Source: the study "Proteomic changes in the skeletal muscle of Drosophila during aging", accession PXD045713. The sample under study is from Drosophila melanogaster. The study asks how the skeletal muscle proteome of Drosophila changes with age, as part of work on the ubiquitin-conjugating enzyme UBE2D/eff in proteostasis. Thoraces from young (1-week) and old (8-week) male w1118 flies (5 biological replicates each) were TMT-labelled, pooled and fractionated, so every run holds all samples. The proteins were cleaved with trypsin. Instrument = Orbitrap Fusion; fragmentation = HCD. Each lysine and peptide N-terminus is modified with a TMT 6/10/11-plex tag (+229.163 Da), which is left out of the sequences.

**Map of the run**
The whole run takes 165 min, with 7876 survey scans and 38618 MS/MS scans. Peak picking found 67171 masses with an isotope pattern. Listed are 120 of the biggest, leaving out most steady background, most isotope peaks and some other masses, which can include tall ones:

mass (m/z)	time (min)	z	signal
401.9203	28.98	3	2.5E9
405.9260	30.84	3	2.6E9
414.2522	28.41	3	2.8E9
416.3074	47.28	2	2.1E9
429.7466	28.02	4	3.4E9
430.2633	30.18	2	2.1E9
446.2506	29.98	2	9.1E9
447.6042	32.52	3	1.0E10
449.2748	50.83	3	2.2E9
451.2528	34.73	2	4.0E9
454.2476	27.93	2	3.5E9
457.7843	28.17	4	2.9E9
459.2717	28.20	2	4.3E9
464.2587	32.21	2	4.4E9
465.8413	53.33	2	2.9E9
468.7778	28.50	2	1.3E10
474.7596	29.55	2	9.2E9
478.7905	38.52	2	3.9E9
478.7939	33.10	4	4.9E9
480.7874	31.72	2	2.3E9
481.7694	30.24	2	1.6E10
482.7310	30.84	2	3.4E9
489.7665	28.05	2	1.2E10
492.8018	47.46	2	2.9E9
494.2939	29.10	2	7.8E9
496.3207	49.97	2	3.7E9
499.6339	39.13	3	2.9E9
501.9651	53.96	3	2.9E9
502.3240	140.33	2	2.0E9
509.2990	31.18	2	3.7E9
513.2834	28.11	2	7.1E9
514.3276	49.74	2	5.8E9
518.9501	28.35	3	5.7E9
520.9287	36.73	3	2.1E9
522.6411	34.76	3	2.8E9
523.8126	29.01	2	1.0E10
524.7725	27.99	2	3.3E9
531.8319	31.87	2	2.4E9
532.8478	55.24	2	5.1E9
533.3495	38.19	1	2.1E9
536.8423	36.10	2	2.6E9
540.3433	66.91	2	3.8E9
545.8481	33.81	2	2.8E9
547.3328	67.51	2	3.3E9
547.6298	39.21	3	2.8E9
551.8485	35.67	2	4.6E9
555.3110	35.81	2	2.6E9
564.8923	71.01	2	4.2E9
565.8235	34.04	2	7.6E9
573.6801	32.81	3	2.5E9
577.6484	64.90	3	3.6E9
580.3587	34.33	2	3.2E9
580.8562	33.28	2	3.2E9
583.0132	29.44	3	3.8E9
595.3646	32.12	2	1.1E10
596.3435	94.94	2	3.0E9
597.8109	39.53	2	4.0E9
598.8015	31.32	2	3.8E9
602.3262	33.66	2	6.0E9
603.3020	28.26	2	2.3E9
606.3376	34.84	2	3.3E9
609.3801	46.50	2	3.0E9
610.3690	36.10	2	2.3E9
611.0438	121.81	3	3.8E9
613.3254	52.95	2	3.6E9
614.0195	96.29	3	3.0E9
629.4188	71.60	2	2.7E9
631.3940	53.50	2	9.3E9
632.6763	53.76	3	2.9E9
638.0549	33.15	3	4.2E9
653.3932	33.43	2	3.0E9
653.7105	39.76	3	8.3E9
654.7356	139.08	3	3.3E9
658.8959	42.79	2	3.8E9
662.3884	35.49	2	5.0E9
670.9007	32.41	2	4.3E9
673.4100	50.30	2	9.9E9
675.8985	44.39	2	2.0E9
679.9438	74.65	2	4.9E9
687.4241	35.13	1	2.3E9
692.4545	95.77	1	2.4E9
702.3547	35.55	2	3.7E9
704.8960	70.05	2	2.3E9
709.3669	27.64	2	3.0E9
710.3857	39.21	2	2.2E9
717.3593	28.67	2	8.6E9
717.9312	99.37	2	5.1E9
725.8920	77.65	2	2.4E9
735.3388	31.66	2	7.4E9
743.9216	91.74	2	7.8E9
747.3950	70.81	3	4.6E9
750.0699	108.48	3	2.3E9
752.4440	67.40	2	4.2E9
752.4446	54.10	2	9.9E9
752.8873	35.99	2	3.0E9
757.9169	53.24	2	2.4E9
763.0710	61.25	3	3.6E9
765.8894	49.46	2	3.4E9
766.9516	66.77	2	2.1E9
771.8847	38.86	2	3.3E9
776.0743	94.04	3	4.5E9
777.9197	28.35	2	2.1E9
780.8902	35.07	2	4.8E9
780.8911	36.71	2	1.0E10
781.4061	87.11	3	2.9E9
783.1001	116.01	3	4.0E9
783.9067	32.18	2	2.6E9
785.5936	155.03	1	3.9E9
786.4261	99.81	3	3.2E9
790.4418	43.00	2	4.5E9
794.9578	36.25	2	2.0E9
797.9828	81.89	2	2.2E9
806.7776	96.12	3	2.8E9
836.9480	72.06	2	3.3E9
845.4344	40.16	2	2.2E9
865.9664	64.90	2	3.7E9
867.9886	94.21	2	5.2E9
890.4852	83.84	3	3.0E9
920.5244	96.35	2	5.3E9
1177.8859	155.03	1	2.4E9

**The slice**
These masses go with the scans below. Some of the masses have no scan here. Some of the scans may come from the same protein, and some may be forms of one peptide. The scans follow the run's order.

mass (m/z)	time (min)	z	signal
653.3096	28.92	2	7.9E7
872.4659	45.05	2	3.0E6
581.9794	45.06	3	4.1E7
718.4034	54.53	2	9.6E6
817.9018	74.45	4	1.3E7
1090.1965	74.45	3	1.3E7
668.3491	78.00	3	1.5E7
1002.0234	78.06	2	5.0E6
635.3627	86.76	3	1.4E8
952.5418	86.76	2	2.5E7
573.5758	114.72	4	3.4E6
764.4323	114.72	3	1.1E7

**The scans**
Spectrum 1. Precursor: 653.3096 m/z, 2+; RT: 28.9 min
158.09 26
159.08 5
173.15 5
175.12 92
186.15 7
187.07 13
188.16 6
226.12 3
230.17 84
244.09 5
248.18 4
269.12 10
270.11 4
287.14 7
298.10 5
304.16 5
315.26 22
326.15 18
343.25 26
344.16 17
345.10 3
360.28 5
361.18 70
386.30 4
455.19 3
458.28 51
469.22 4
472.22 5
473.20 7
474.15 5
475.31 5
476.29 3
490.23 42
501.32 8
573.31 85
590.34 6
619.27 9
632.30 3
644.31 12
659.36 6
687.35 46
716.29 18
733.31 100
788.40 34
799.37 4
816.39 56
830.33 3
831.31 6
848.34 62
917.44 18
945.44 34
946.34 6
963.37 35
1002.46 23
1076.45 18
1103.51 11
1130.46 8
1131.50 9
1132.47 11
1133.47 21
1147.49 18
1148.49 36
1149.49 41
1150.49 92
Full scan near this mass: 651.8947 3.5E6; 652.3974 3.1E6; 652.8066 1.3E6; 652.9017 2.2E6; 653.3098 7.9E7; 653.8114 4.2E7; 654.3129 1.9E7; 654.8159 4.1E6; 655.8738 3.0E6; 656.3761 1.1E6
Best hit: LDDNEEGER (0.99)
Protein: Limpet, isoform K (Lmpt, Q7KUQ6)
Annotated peaks:
158.09 26 y1-NH3
159.08 5 internal EG-CO
173.15 5 unknown
175.12 92 y1
186.15 7 unknown
187.07 13 internal EG
188.16 6 unknown
226.12 3 unknown
230.17 84 intact tag
244.09 5 internal NE
248.18 4 unknown
269.12 10 unknown
270.11 4 unknown
287.14 7 y2-NH3
298.10 5 unknown
304.16 5 y2
315.26 22 a1
326.15 18 unknown
343.25 26 b1
344.16 17 y3-NH3
345.10 3 internal DDN
360.28 5 unknown
361.18 70 y3
386.30 4 unknown
455.19 3 unknown
458.28 51 b2
469.22 4 unknown
472.22 5 y4-H2O
473.20 7 y4-NH3
474.15 5 internal DDNE
475.31 5 unknown
476.29 3 unknown
490.23 42 y4
501.32 8 unknown
573.31 85 b3
590.34 6 unknown
619.27 9 y5
632.30 3 unknown
644.31 12 p-H2O^2+
659.36 6 a4
687.35 46 b4
716.29 18 y6-NH3
733.31 100 y6
788.40 34 a5
799.37 4 b5-NH3
816.39 56 b5
830.33 3 y7-H2O
831.31 6 y7-NH3
848.34 62 y7
917.44 18 a6
945.44 34 b6
946.34 6 y8-NH3
963.37 35 y8
1002.46 23 b7
1076.45 18 unknown
1103.51 11 a8
1130.46 8 unknown
1131.50 9 b8
1132.47 11 unknown
1133.47 21 unknown
1147.49 18 unknown
1148.49 36 unknown
1149.49 41 unknown
1150.49 92 unknown

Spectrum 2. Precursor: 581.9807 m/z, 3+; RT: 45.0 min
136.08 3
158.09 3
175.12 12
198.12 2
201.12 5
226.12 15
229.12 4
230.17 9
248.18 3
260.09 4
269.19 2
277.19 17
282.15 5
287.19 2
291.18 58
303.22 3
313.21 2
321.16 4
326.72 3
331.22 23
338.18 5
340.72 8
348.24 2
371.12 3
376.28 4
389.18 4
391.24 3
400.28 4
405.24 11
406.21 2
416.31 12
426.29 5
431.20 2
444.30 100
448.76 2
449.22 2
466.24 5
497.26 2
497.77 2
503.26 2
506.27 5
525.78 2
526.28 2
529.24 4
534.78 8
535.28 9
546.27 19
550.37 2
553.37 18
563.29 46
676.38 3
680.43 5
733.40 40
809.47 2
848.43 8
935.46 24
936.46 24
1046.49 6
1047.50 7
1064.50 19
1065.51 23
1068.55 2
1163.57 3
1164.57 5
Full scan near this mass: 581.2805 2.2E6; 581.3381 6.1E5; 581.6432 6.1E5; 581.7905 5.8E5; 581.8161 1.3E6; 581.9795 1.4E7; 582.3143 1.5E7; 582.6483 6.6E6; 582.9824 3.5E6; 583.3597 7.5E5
Best hit: TLHVESDGLPQYR (0.99)
Protein: LD23292p (Mcr, Q9VLT3)
Annotated peaks:
136.08 3 Y immonium
158.09 3 y1-NH3
175.12 12 y1
198.12 2 internal PQ-CO
201.12 5 internal VE-CO
226.12 15 internal PQ
229.12 4 internal VE
230.17 9 intact tag
248.18 3 unknown
260.09 4 internal SDG
269.19 2 unknown
277.19 17 unknown
282.15 5 y4^2+
287.19 2 unknown
291.18 58 b3^2+
303.22 3 a1
313.21 2 unknown
321.16 4 y2-NH3
326.72 3 unknown
331.22 23 b1
338.18 5 y2
340.72 8 b4^2+
348.24 2 unknown
371.12 3 unknown
376.28 4 unknown
389.18 4 internal PQY
391.24 3 unknown
400.28 4 unknown
405.24 11 b5^2+
406.21 2 unknown
416.31 12 a2
426.29 5 b2-H2O
431.20 2 unknown
444.30 100 b2
448.76 2 b6^2+
449.22 2 y3-NH3
466.24 5 y3
497.26 2 b7-H2O^2+
497.77 2 b7-H2O^2+ isotope
503.26 2 unknown
506.27 5 b7^2+
525.78 2 b8-H2O^2+
526.28 2 b8-H2O^2+ isotope
529.24 4 unknown
534.78 8 b8^2+
535.28 9 b8^2+ isotope
546.27 19 y4-NH3
550.37 2 unknown
553.37 18 a3
563.29 46 y4
676.38 3 y5
680.43 5 b4
733.40 40 y6
809.47 2 b5
848.43 8 y7
935.46 24 y8
936.46 24 y8 isotope
1046.49 6 y9-H2O
1047.50 7 y9-H2O isotope
1064.50 19 y9
1065.51 23 y9 isotope
1068.55 2 b8
1163.57 3 y10
1164.57 5 unknown

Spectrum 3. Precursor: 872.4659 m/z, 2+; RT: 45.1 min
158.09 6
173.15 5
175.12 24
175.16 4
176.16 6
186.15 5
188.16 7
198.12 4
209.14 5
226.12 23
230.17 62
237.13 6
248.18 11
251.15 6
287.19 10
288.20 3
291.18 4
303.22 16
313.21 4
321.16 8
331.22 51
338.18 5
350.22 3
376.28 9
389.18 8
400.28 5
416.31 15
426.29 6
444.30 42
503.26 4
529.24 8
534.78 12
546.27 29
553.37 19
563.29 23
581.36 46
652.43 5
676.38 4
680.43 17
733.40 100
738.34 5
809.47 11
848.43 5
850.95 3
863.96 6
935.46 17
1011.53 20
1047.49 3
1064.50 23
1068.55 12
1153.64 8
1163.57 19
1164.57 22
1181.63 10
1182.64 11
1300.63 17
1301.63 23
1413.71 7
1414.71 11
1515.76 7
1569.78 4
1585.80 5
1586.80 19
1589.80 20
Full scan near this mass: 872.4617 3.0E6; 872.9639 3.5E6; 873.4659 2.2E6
The same neutral mass as scan 2, at another charge and at about the same time. Recurring here: that scan's y2, y4, y5, y6, y7, y8, y9 and y10.
Best hit: TLHVESDGLPQYR (0.99)
Protein: LD23292p (Mcr, Q9VLT3)
Annotated peaks:
158.09 6 y1-NH3
173.15 5 unknown
175.12 24 y1
175.16 4 unknown
176.16 6 unknown
186.15 5 unknown
188.16 7 unknown
198.12 4 internal PQ-CO
209.14 5 internal HV-CO
226.12 23 internal PQ
230.17 62 intact tag
237.13 6 internal HV
248.18 11 unknown
251.15 6 internal LH
287.19 10 unknown
288.20 3 unknown
291.18 4 unknown
303.22 16 a1
313.21 4 unknown
321.16 8 y2-NH3
331.22 51 b1
338.18 5 y2
350.22 3 internal LHV
376.28 9 unknown
389.18 8 internal PQY
400.28 5 unknown
416.31 15 a2
426.29 6 b2-H2O
444.30 42 b2
503.26 4 unknown
529.24 8 unknown
534.78 12 b8^2+
546.27 29 y4-NH3
553.37 19 a3
563.29 23 y4
581.36 46 b3
652.43 5 a4
676.38 4 y5
680.43 17 b4
733.40 100 y6
738.34 5 unknown
809.47 11 b5
848.43 5 y7
850.95 3 unknown
863.96 6 unknown
935.46 17 y8
1011.53 20 b7
1047.49 3 unknown
1064.50 23 y9
1068.55 12 b8
1153.64 8 a9
1163.57 19 y10
1164.57 22 y10 isotope
1181.63 10 b9
1182.64 11 b9 isotope
1300.63 17 y11
1301.63 23 y11 isotope
1413.71 7 y12
1414.71 11 y12 isotope
1515.76 7 unknown
1569.78 4 unknown
1585.80 5 unknown
1586.80 19 unknown
1589.80 20 unknown

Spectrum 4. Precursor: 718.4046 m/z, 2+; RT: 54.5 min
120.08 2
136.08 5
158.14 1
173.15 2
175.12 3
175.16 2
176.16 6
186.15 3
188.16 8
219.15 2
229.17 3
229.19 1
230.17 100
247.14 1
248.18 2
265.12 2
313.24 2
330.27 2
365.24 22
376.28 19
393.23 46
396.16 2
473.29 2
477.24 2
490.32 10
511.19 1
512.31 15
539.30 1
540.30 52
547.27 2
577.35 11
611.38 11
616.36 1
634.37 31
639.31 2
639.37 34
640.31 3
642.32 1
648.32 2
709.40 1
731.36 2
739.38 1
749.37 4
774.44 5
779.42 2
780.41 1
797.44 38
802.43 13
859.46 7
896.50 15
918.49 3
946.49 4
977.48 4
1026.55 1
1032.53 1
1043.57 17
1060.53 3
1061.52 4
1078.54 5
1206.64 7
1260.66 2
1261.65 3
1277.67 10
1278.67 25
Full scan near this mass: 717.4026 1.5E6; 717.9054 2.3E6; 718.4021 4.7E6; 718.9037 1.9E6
Best hit: YFVYGSNK (0.99)
Protein: LD23292p (Mcr, Q9VLT3)
Annotated peaks:
120.08 2 F immonium
136.08 5 Y immonium
158.14 1 unknown
173.15 2 unknown
175.12 3 unknown
175.16 2 unknown
176.16 6 unknown
186.15 3 unknown
188.16 8 unknown
219.15 2 internal FV-CO
229.17 3 unknown
229.19 1 unknown
230.17 100 intact tag
247.14 1 internal FV
248.18 2 unknown
265.12 2 unknown
313.24 2 unknown
330.27 2 unknown
365.24 22 a1
376.28 19 y1
393.23 46 b1
396.16 2 unknown
473.29 2 y2-NH3
477.24 2 unknown
490.32 10 y2
511.19 1 unknown
512.31 15 a2
539.30 1 unknown
540.30 52 b2
547.27 2 unknown
577.35 11 y3
611.38 11 a3
616.36 1 y4-H2O
634.37 31 y4
639.31 2 unknown
639.37 34 b3
640.31 3 unknown
642.32 1 unknown
648.32 2 unknown
709.40 1 p-H2O^2+
731.36 2 unknown
739.38 1 unknown
749.37 4 unknown
774.44 5 a4
779.42 2 y5-H2O
780.41 1 y5-NH3
797.44 38 y5
802.43 13 b4
859.46 7 b5
896.50 15 y6
918.49 3 a6
946.49 4 b6
977.48 4 unknown
1026.55 1 y7-NH3
1032.53 1 a7
1043.57 17 y7
1060.53 3 b7
1061.52 4 unknown
1078.54 5 unknown
1206.64 7 unknown
1260.66 2 unknown
1261.65 3 unknown
1277.67 10 unknown
1278.67 25 unknown

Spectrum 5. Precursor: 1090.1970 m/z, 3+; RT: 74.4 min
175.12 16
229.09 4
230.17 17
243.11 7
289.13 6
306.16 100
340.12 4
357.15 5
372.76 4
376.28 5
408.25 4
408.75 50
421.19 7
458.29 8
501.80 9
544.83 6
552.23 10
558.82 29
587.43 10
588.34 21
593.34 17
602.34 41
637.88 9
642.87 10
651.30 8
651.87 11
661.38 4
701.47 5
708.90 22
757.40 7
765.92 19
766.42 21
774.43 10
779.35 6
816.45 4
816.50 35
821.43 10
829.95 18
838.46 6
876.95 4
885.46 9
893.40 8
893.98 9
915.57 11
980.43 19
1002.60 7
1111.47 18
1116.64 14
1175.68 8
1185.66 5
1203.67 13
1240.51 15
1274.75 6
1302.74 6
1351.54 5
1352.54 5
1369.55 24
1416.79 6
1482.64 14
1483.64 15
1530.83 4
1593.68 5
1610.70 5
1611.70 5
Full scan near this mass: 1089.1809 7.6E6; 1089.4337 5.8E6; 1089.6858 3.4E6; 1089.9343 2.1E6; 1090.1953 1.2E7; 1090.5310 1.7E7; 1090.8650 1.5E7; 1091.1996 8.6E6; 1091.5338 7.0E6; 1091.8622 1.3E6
Best hit: KNDVSNSVNNQQIEEMSNQVMDMR (0.99)
Protein: MIP15933p (Eb1-RA, D3DMK3)
Annotated peaks:
175.12 16 y1
229.09 4 internal NN
230.17 17 intact tag
243.11 7 internal NQ
289.13 6 y2-NH3
306.16 100 y2
340.12 4 unknown
357.15 5 internal NNQ
372.76 4 unknown
376.28 5 unknown
408.25 4 unknown
408.75 50 b3^2+
421.19 7 y3
458.29 8 b4^2+
501.80 9 b5^2+
544.83 6 unknown
552.23 10 y4
558.82 29 b6^2+
587.43 10 b1
588.34 21 unknown
593.34 17 b7-H2O^2+
602.34 41 b7^2+
637.88 9 unknown
642.87 10 b8-H2O^2+
651.30 8 y5
651.87 11 b8^2+
661.38 4 unknown
701.47 5 b2
708.90 22 b9^2+
757.40 7 b10-NH3^2+
765.92 19 b10^2+
766.42 21 b10^2+ isotope
774.43 10 unknown
779.35 6 y6
816.45 4 unknown
816.50 35 b3
821.43 10 b11-NH3^2+
829.95 18 b11^2+
838.46 6 unknown
876.95 4 unknown
885.46 9 b12-NH3^2+
893.40 8 y7
893.98 9 b12^2+
915.57 11 b4
980.43 19 y8
1002.60 7 b5
1111.47 18 y9
1116.64 14 b6
1175.68 8 a7
1185.66 5 b7-H2O
1203.67 13 b7
1240.51 15 y10
1274.75 6 a8
1302.74 6 b8
1351.54 5 y11-H2O
1352.54 5 y11-H2O isotope
1369.55 24 y11
1416.79 6 b9
1482.64 14 y12
1483.64 15 y12 isotope
1530.83 4 b10
1593.68 5 y13-NH3
1610.70 5 y13
1611.70 5 y13 isotope

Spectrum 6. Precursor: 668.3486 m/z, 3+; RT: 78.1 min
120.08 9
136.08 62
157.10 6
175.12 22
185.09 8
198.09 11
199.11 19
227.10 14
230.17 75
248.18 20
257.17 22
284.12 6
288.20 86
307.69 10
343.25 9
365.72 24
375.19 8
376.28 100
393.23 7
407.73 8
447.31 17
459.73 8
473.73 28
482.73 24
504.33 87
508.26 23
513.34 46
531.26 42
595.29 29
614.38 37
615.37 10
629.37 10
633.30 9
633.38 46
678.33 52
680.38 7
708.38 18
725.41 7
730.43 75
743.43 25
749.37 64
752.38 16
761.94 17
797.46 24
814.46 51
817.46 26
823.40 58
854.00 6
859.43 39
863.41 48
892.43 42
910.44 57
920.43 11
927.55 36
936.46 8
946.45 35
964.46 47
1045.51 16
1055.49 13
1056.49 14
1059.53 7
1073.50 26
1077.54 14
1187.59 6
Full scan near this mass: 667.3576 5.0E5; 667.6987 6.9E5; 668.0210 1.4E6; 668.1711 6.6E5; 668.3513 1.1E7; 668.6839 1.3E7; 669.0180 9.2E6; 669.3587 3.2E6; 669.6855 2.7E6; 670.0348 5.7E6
Best hit: YDSIDSYLSPEGAK (0.99)
Protein: Glutamate--cysteine ligase (Gclc, Q9W3K5)
Annotated peaks:
120.08 9 unknown
136.08 62 Y immonium
157.10 6 unknown
175.12 22 unknown
185.09 8 unknown
198.09 11 unknown
199.11 19 unknown
227.10 14 unknown
230.17 75 intact tag
248.18 20 unknown
257.17 22 unknown
284.12 6 internal PEG
288.20 86 unknown
307.69 10 unknown
343.25 9 unknown
365.72 24 y5^2+
375.19 8 unknown
376.28 100 y1
393.23 7 b1
407.73 8 unknown
447.31 17 y2
459.73 8 unknown
473.73 28 unknown
482.73 24 unknown
504.33 87 y3
508.26 23 b2
513.34 46 unknown
531.26 42 unknown
595.29 29 b3
614.38 37 unknown
615.37 10 y4-H2O
629.37 10 unknown
633.30 9 unknown
633.38 46 y4
678.33 52 unknown
680.38 7 a4
708.38 18 b4
725.41 7 unknown
730.43 75 y5
743.43 25 unknown
749.37 64 unknown
752.38 16 unknown
761.94 17 unknown
797.46 24 unknown
814.46 51 unknown
817.46 26 y6
823.40 58 b5
854.00 6 unknown
859.43 39 unknown
863.41 48 unknown
892.43 42 b6-H2O
910.44 57 b6
920.43 11 unknown
927.55 36 unknown
936.46 8 unknown
946.45 35 unknown
964.46 47 unknown
1045.51 16 a7
1055.49 13 b7-H2O
1056.49 14 b7-H2O isotope
1059.53 7 unknown
1073.50 26 b7
1077.54 14 unknown
1187.59 6 unknown

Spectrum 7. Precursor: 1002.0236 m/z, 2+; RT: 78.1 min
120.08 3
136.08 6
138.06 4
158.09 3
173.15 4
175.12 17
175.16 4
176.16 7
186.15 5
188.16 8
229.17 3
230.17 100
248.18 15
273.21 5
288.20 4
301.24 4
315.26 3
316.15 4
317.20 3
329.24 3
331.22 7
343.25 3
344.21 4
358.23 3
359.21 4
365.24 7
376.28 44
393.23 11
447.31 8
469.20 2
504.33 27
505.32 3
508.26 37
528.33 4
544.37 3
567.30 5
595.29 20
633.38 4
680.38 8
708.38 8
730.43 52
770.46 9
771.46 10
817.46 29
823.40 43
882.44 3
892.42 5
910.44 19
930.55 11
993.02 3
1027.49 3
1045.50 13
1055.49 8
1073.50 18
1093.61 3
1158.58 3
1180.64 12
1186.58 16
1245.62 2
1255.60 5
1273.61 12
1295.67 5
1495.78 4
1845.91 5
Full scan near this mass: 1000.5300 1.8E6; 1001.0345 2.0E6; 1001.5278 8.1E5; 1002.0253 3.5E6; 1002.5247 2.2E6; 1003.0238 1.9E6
The same neutral mass as scan 6, in a different charge state and at about the same time. Shared peaks include that scan's b6, b7, y1, y2, y3, y4, y5 and y6.
Best hit: YDSIDSYLSPEGAK (0.99)
Protein: Glutamate--cysteine ligase (Gclc, Q9W3K5)
Annotated peaks:
120.08 3 unknown
136.08 6 Y immonium
138.06 4 unknown
158.09 3 unknown
173.15 4 unknown
175.12 17 unknown
175.16 4 unknown
176.16 7 unknown
186.15 5 unknown
188.16 8 unknown
229.17 3 unknown
230.17 100 intact tag
248.18 15 unknown
273.21 5 unknown
288.20 4 unknown
301.24 4 unknown
315.26 3 unknown
316.15 4 internal DSI
317.20 3 unknown
329.24 3 unknown
331.22 7 unknown
343.25 3 unknown
344.21 4 unknown
358.23 3 unknown
359.21 4 unknown
365.24 7 a1
376.28 44 y1
393.23 11 b1
447.31 8 y2
469.20 2 unknown
504.33 27 y3
505.32 3 unknown
508.26 37 b2
528.33 4 unknown
544.37 3 unknown
567.30 5 a3
595.29 20 b3
633.38 4 y4
680.38 8 a4
708.38 8 b4
730.43 52 y5
770.46 9 unknown
771.46 10 unknown
817.46 29 y6
823.40 43 b5
882.44 3 a6
892.42 5 b6-H2O
910.44 19 b6
930.55 11 y7
993.02 3 p-H2O^2+
1027.49 3 unknown
1045.50 13 a7
1055.49 8 b7-H2O
1073.50 18 b7
1093.61 3 y8
1158.58 3 a8
1180.64 12 y9
1186.58 16 b8
1245.62 2 a9
1255.60 5 b9-H2O
1273.61 12 b9
1295.67 5 y10
1495.78 4 y12
1845.91 5 unknown

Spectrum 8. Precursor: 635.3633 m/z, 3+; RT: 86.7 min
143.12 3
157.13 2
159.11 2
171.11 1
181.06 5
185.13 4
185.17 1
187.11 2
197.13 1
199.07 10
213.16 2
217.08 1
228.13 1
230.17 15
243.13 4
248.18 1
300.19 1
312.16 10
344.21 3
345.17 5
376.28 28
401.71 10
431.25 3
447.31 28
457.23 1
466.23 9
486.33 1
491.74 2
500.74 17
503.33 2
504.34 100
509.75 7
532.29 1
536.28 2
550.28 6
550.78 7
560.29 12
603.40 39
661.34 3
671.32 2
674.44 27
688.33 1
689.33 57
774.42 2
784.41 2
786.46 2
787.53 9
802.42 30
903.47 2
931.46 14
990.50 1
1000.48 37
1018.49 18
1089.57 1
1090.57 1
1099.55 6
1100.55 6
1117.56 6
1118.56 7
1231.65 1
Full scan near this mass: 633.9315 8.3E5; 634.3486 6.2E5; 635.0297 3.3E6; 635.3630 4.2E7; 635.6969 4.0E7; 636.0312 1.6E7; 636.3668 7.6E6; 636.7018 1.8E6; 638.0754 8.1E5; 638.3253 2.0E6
Best hit: NSEELESVLAVGAK (0.99)
Protein: Limpet, isoform K (Lmpt, Q7KUQ6)
Annotated peaks:
143.12 3 internal AV-CO
157.13 2 internal LA-CO
159.11 2 internal SV-CO
171.11 1 internal AV
181.06 5 unknown
185.13 4 internal LA
185.17 1 internal VL-CO
187.11 2 internal SV
197.13 1 unknown
199.07 10 internal SE-H2O
213.16 2 internal VL
217.08 1 internal SE
228.13 1 internal AVG
230.17 15 intact tag
243.13 4 internal EL
248.18 1 unknown
300.19 1 internal SVL
312.16 10 unknown
344.21 3 b1
345.17 5 unknown
376.28 28 y1
401.71 10 unknown
431.25 3 b2
447.31 28 y2
457.23 1 unknown
466.23 9 unknown
486.33 1 y3-H2O
491.74 2 unknown
500.74 17 unknown
503.33 2 unknown
504.34 100 y3
509.75 7 unknown
532.29 1 a3
536.28 2 unknown
550.28 6 unknown
550.78 7 unknown
560.29 12 b3
603.40 39 y4
661.34 3 a4
671.32 2 b4-H2O
674.44 27 y5
688.33 1 unknown
689.33 57 b4
774.42 2 a5
784.41 2 b5-H2O
786.46 2 unknown
787.53 9 y6
802.42 30 b5
903.47 2 a6
931.46 14 b6
990.50 1 a7
1000.48 37 b7-H2O
1018.49 18 b7
1089.57 1 a8
1090.57 1 a8 isotope
1099.55 6 b8-H2O
1100.55 6 b8-H2O isotope
1117.56 6 b8
1118.56 7 b8 isotope
1231.65 1 unknown

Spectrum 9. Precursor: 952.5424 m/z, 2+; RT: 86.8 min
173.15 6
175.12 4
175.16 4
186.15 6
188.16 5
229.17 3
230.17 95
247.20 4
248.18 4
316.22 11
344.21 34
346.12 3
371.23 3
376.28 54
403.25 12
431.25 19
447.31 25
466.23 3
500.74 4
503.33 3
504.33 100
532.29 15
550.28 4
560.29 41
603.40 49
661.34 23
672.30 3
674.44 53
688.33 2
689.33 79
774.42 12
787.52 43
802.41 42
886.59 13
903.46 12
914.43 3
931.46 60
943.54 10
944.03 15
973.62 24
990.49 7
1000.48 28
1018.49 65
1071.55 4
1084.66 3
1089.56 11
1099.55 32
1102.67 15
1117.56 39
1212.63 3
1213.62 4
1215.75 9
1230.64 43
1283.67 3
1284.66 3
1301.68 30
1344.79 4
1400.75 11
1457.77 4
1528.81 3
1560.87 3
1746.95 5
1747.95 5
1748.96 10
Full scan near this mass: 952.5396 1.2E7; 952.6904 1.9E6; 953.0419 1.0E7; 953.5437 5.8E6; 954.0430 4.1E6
The same neutral mass as scan 8, in a different charge state and at about the same time. Recurring here: that scan's b7, b8, y1, y2, y3, y4, y5 and y6.
Best hit: NSEELESVLAVGAK (0.99)
Protein: Limpet, isoform K (Lmpt, Q7KUQ6)
Annotated peaks:
173.15 6 unknown
175.12 4 unknown
175.16 4 unknown
186.15 6 unknown
188.16 5 unknown
229.17 3 unknown
230.17 95 intact tag
247.20 4 unknown
248.18 4 unknown
316.22 11 a1
344.21 34 b1
346.12 3 internal SEE
371.23 3 internal SVLA
376.28 54 y1
403.25 12 a2
431.25 19 b2
447.31 25 y2
466.23 3 unknown
500.74 4 unknown
503.33 3 unknown
504.33 100 y3
532.29 15 a3
550.28 4 unknown
560.29 41 b3
603.40 49 y4
661.34 23 a4
672.30 3 b4-NH3
674.44 53 y5
688.33 2 unknown
689.33 79 b4
774.42 12 a5
787.52 43 y6
802.41 42 b5
886.59 13 y7
903.46 12 a6
914.43 3 b6-NH3
931.46 60 b6
943.54 10 p-H2O^2+
944.03 15 p-NH3^2+
973.62 24 y8
990.49 7 a7
1000.48 28 b7-H2O
1018.49 65 b7
1071.55 4 unknown
1084.66 3 y9-H2O
1089.56 11 a8
1099.55 32 b8-H2O
1102.67 15 y9
1117.56 39 b8
1212.63 3 b9-H2O
1213.62 4 b9-NH3
1215.75 9 y10
1230.64 43 b9
1283.67 3 b10-H2O
1284.66 3 b10-NH3
1301.68 30 b10
1344.79 4 y11
1400.75 11 b11
1457.77 4 b12
1528.81 3 b13
1560.87 3 y13
1746.95 5 unknown
1747.95 5 unknown
1748.96 10 unknown

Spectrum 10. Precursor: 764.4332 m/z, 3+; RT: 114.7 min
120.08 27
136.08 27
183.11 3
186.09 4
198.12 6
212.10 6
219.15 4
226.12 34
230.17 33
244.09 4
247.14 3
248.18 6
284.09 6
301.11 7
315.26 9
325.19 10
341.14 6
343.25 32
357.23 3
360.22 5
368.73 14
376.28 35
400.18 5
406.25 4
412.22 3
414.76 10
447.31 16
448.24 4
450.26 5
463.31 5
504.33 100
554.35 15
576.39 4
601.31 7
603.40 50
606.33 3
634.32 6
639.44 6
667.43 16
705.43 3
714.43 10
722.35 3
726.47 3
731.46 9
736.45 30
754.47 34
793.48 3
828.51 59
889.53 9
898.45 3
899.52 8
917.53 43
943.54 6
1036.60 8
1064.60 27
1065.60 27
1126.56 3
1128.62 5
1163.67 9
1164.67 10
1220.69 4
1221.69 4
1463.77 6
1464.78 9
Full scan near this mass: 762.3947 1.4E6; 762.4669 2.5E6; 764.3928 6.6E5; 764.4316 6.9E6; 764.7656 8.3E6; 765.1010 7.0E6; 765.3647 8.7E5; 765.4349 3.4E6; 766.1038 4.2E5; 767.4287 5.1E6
Best hit: LPNLSYFVGQDPQVGAK (0.99)
Protein: Serine/threonine-protein kinase (PKD, A0A0B4KHC3)
Annotated peaks:
120.08 27 F immonium
136.08 27 Y immonium
183.11 3 unknown
186.09 4 internal GQ
198.12 6 internal PQ-CO
212.10 6 internal PN
219.15 4 internal FV-CO
226.12 34 internal PQ
230.17 33 intact tag
244.09 4 internal QD
247.14 3 internal FV
248.18 6 unknown
284.09 6 unknown
301.11 7 internal GQD
315.26 9 a1
325.19 10 internal PNL
341.14 6 internal QDP
343.25 32 b1
357.23 3 unknown
360.22 5 unknown
368.73 14 unknown
376.28 35 y1
400.18 5 internal VGQD
406.25 4 y6-NH3^2+
412.22 3 internal PNLS
414.76 10 y6^2+
447.31 16 y2
448.24 4 unknown
450.26 5 unknown
463.31 5 unknown
504.33 100 y3
554.35 15 b3
576.39 4 unknown
601.31 7 unknown
603.40 50 y4
606.33 3 unknown
634.32 6 unknown
639.44 6 a4
667.43 16 b4
705.43 3 unknown
714.43 10 y5-NH3
722.35 3 internal PNLSYF
726.47 3 a5
731.46 9 y5
736.45 30 b5-H2O
754.47 34 b5
793.48 3 unknown
828.51 59 y6
889.53 9 a6
898.45 3 unknown
899.52 8 b6-H2O
917.53 43 b6
943.54 6 y7
1036.60 8 a7
1064.60 27 b7
1065.60 27 b7 isotope
1126.56 3 unknown
1128.62 5 y9
1163.67 9 b8
1164.67 10 b8 isotope
1220.69 4 b9
1221.69 4 b9 isotope
1463.77 6 b11
1464.78 9 b11 isotope

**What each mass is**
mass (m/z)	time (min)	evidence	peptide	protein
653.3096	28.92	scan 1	LDDNEEGER	Lmpt
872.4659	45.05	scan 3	TLHVESDGLPQYR	Mcr
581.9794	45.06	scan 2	TLHVESDGLPQYR	Mcr
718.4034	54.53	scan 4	YFVYGSNK	Mcr
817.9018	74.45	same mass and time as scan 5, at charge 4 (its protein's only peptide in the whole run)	KNDVSNSVNNQQIEEMSNQVMDMR	Eb1-RA (rests on one peptide)
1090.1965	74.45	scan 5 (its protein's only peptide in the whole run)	KNDVSNSVNNQQIEEMSNQVMDMR	Eb1-RA (rests on one peptide)
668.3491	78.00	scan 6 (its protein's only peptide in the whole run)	YDSIDSYLSPEGAK	Gclc (rests on one peptide)
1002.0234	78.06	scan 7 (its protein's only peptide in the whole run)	YDSIDSYLSPEGAK	Gclc (rests on one peptide)
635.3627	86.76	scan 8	NSEELESVLAVGAK	Lmpt
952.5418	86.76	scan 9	NSEELESVLAVGAK	Lmpt
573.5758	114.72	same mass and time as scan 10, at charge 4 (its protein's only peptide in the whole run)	LPNLSYFVGQDPQVGAK	PKD (rests on one peptide)
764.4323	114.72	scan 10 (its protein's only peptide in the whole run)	LPNLSYFVGQDPQVGAK	PKD (rests on one peptide)

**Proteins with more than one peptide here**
- Scans 1, 8 and 9: 2 peptides of Limpet, isoform K (Lmpt, Q7KUQ6). These scans cover residues 1212-1225 and 1806-1814 of its 2147 residues.
- Scans 2, 3 and 4: 2 peptides of LD23292p (Mcr, Q9VLT3). These scans cover residues 1103-1115 and 1150-1157 of its 1760 residues.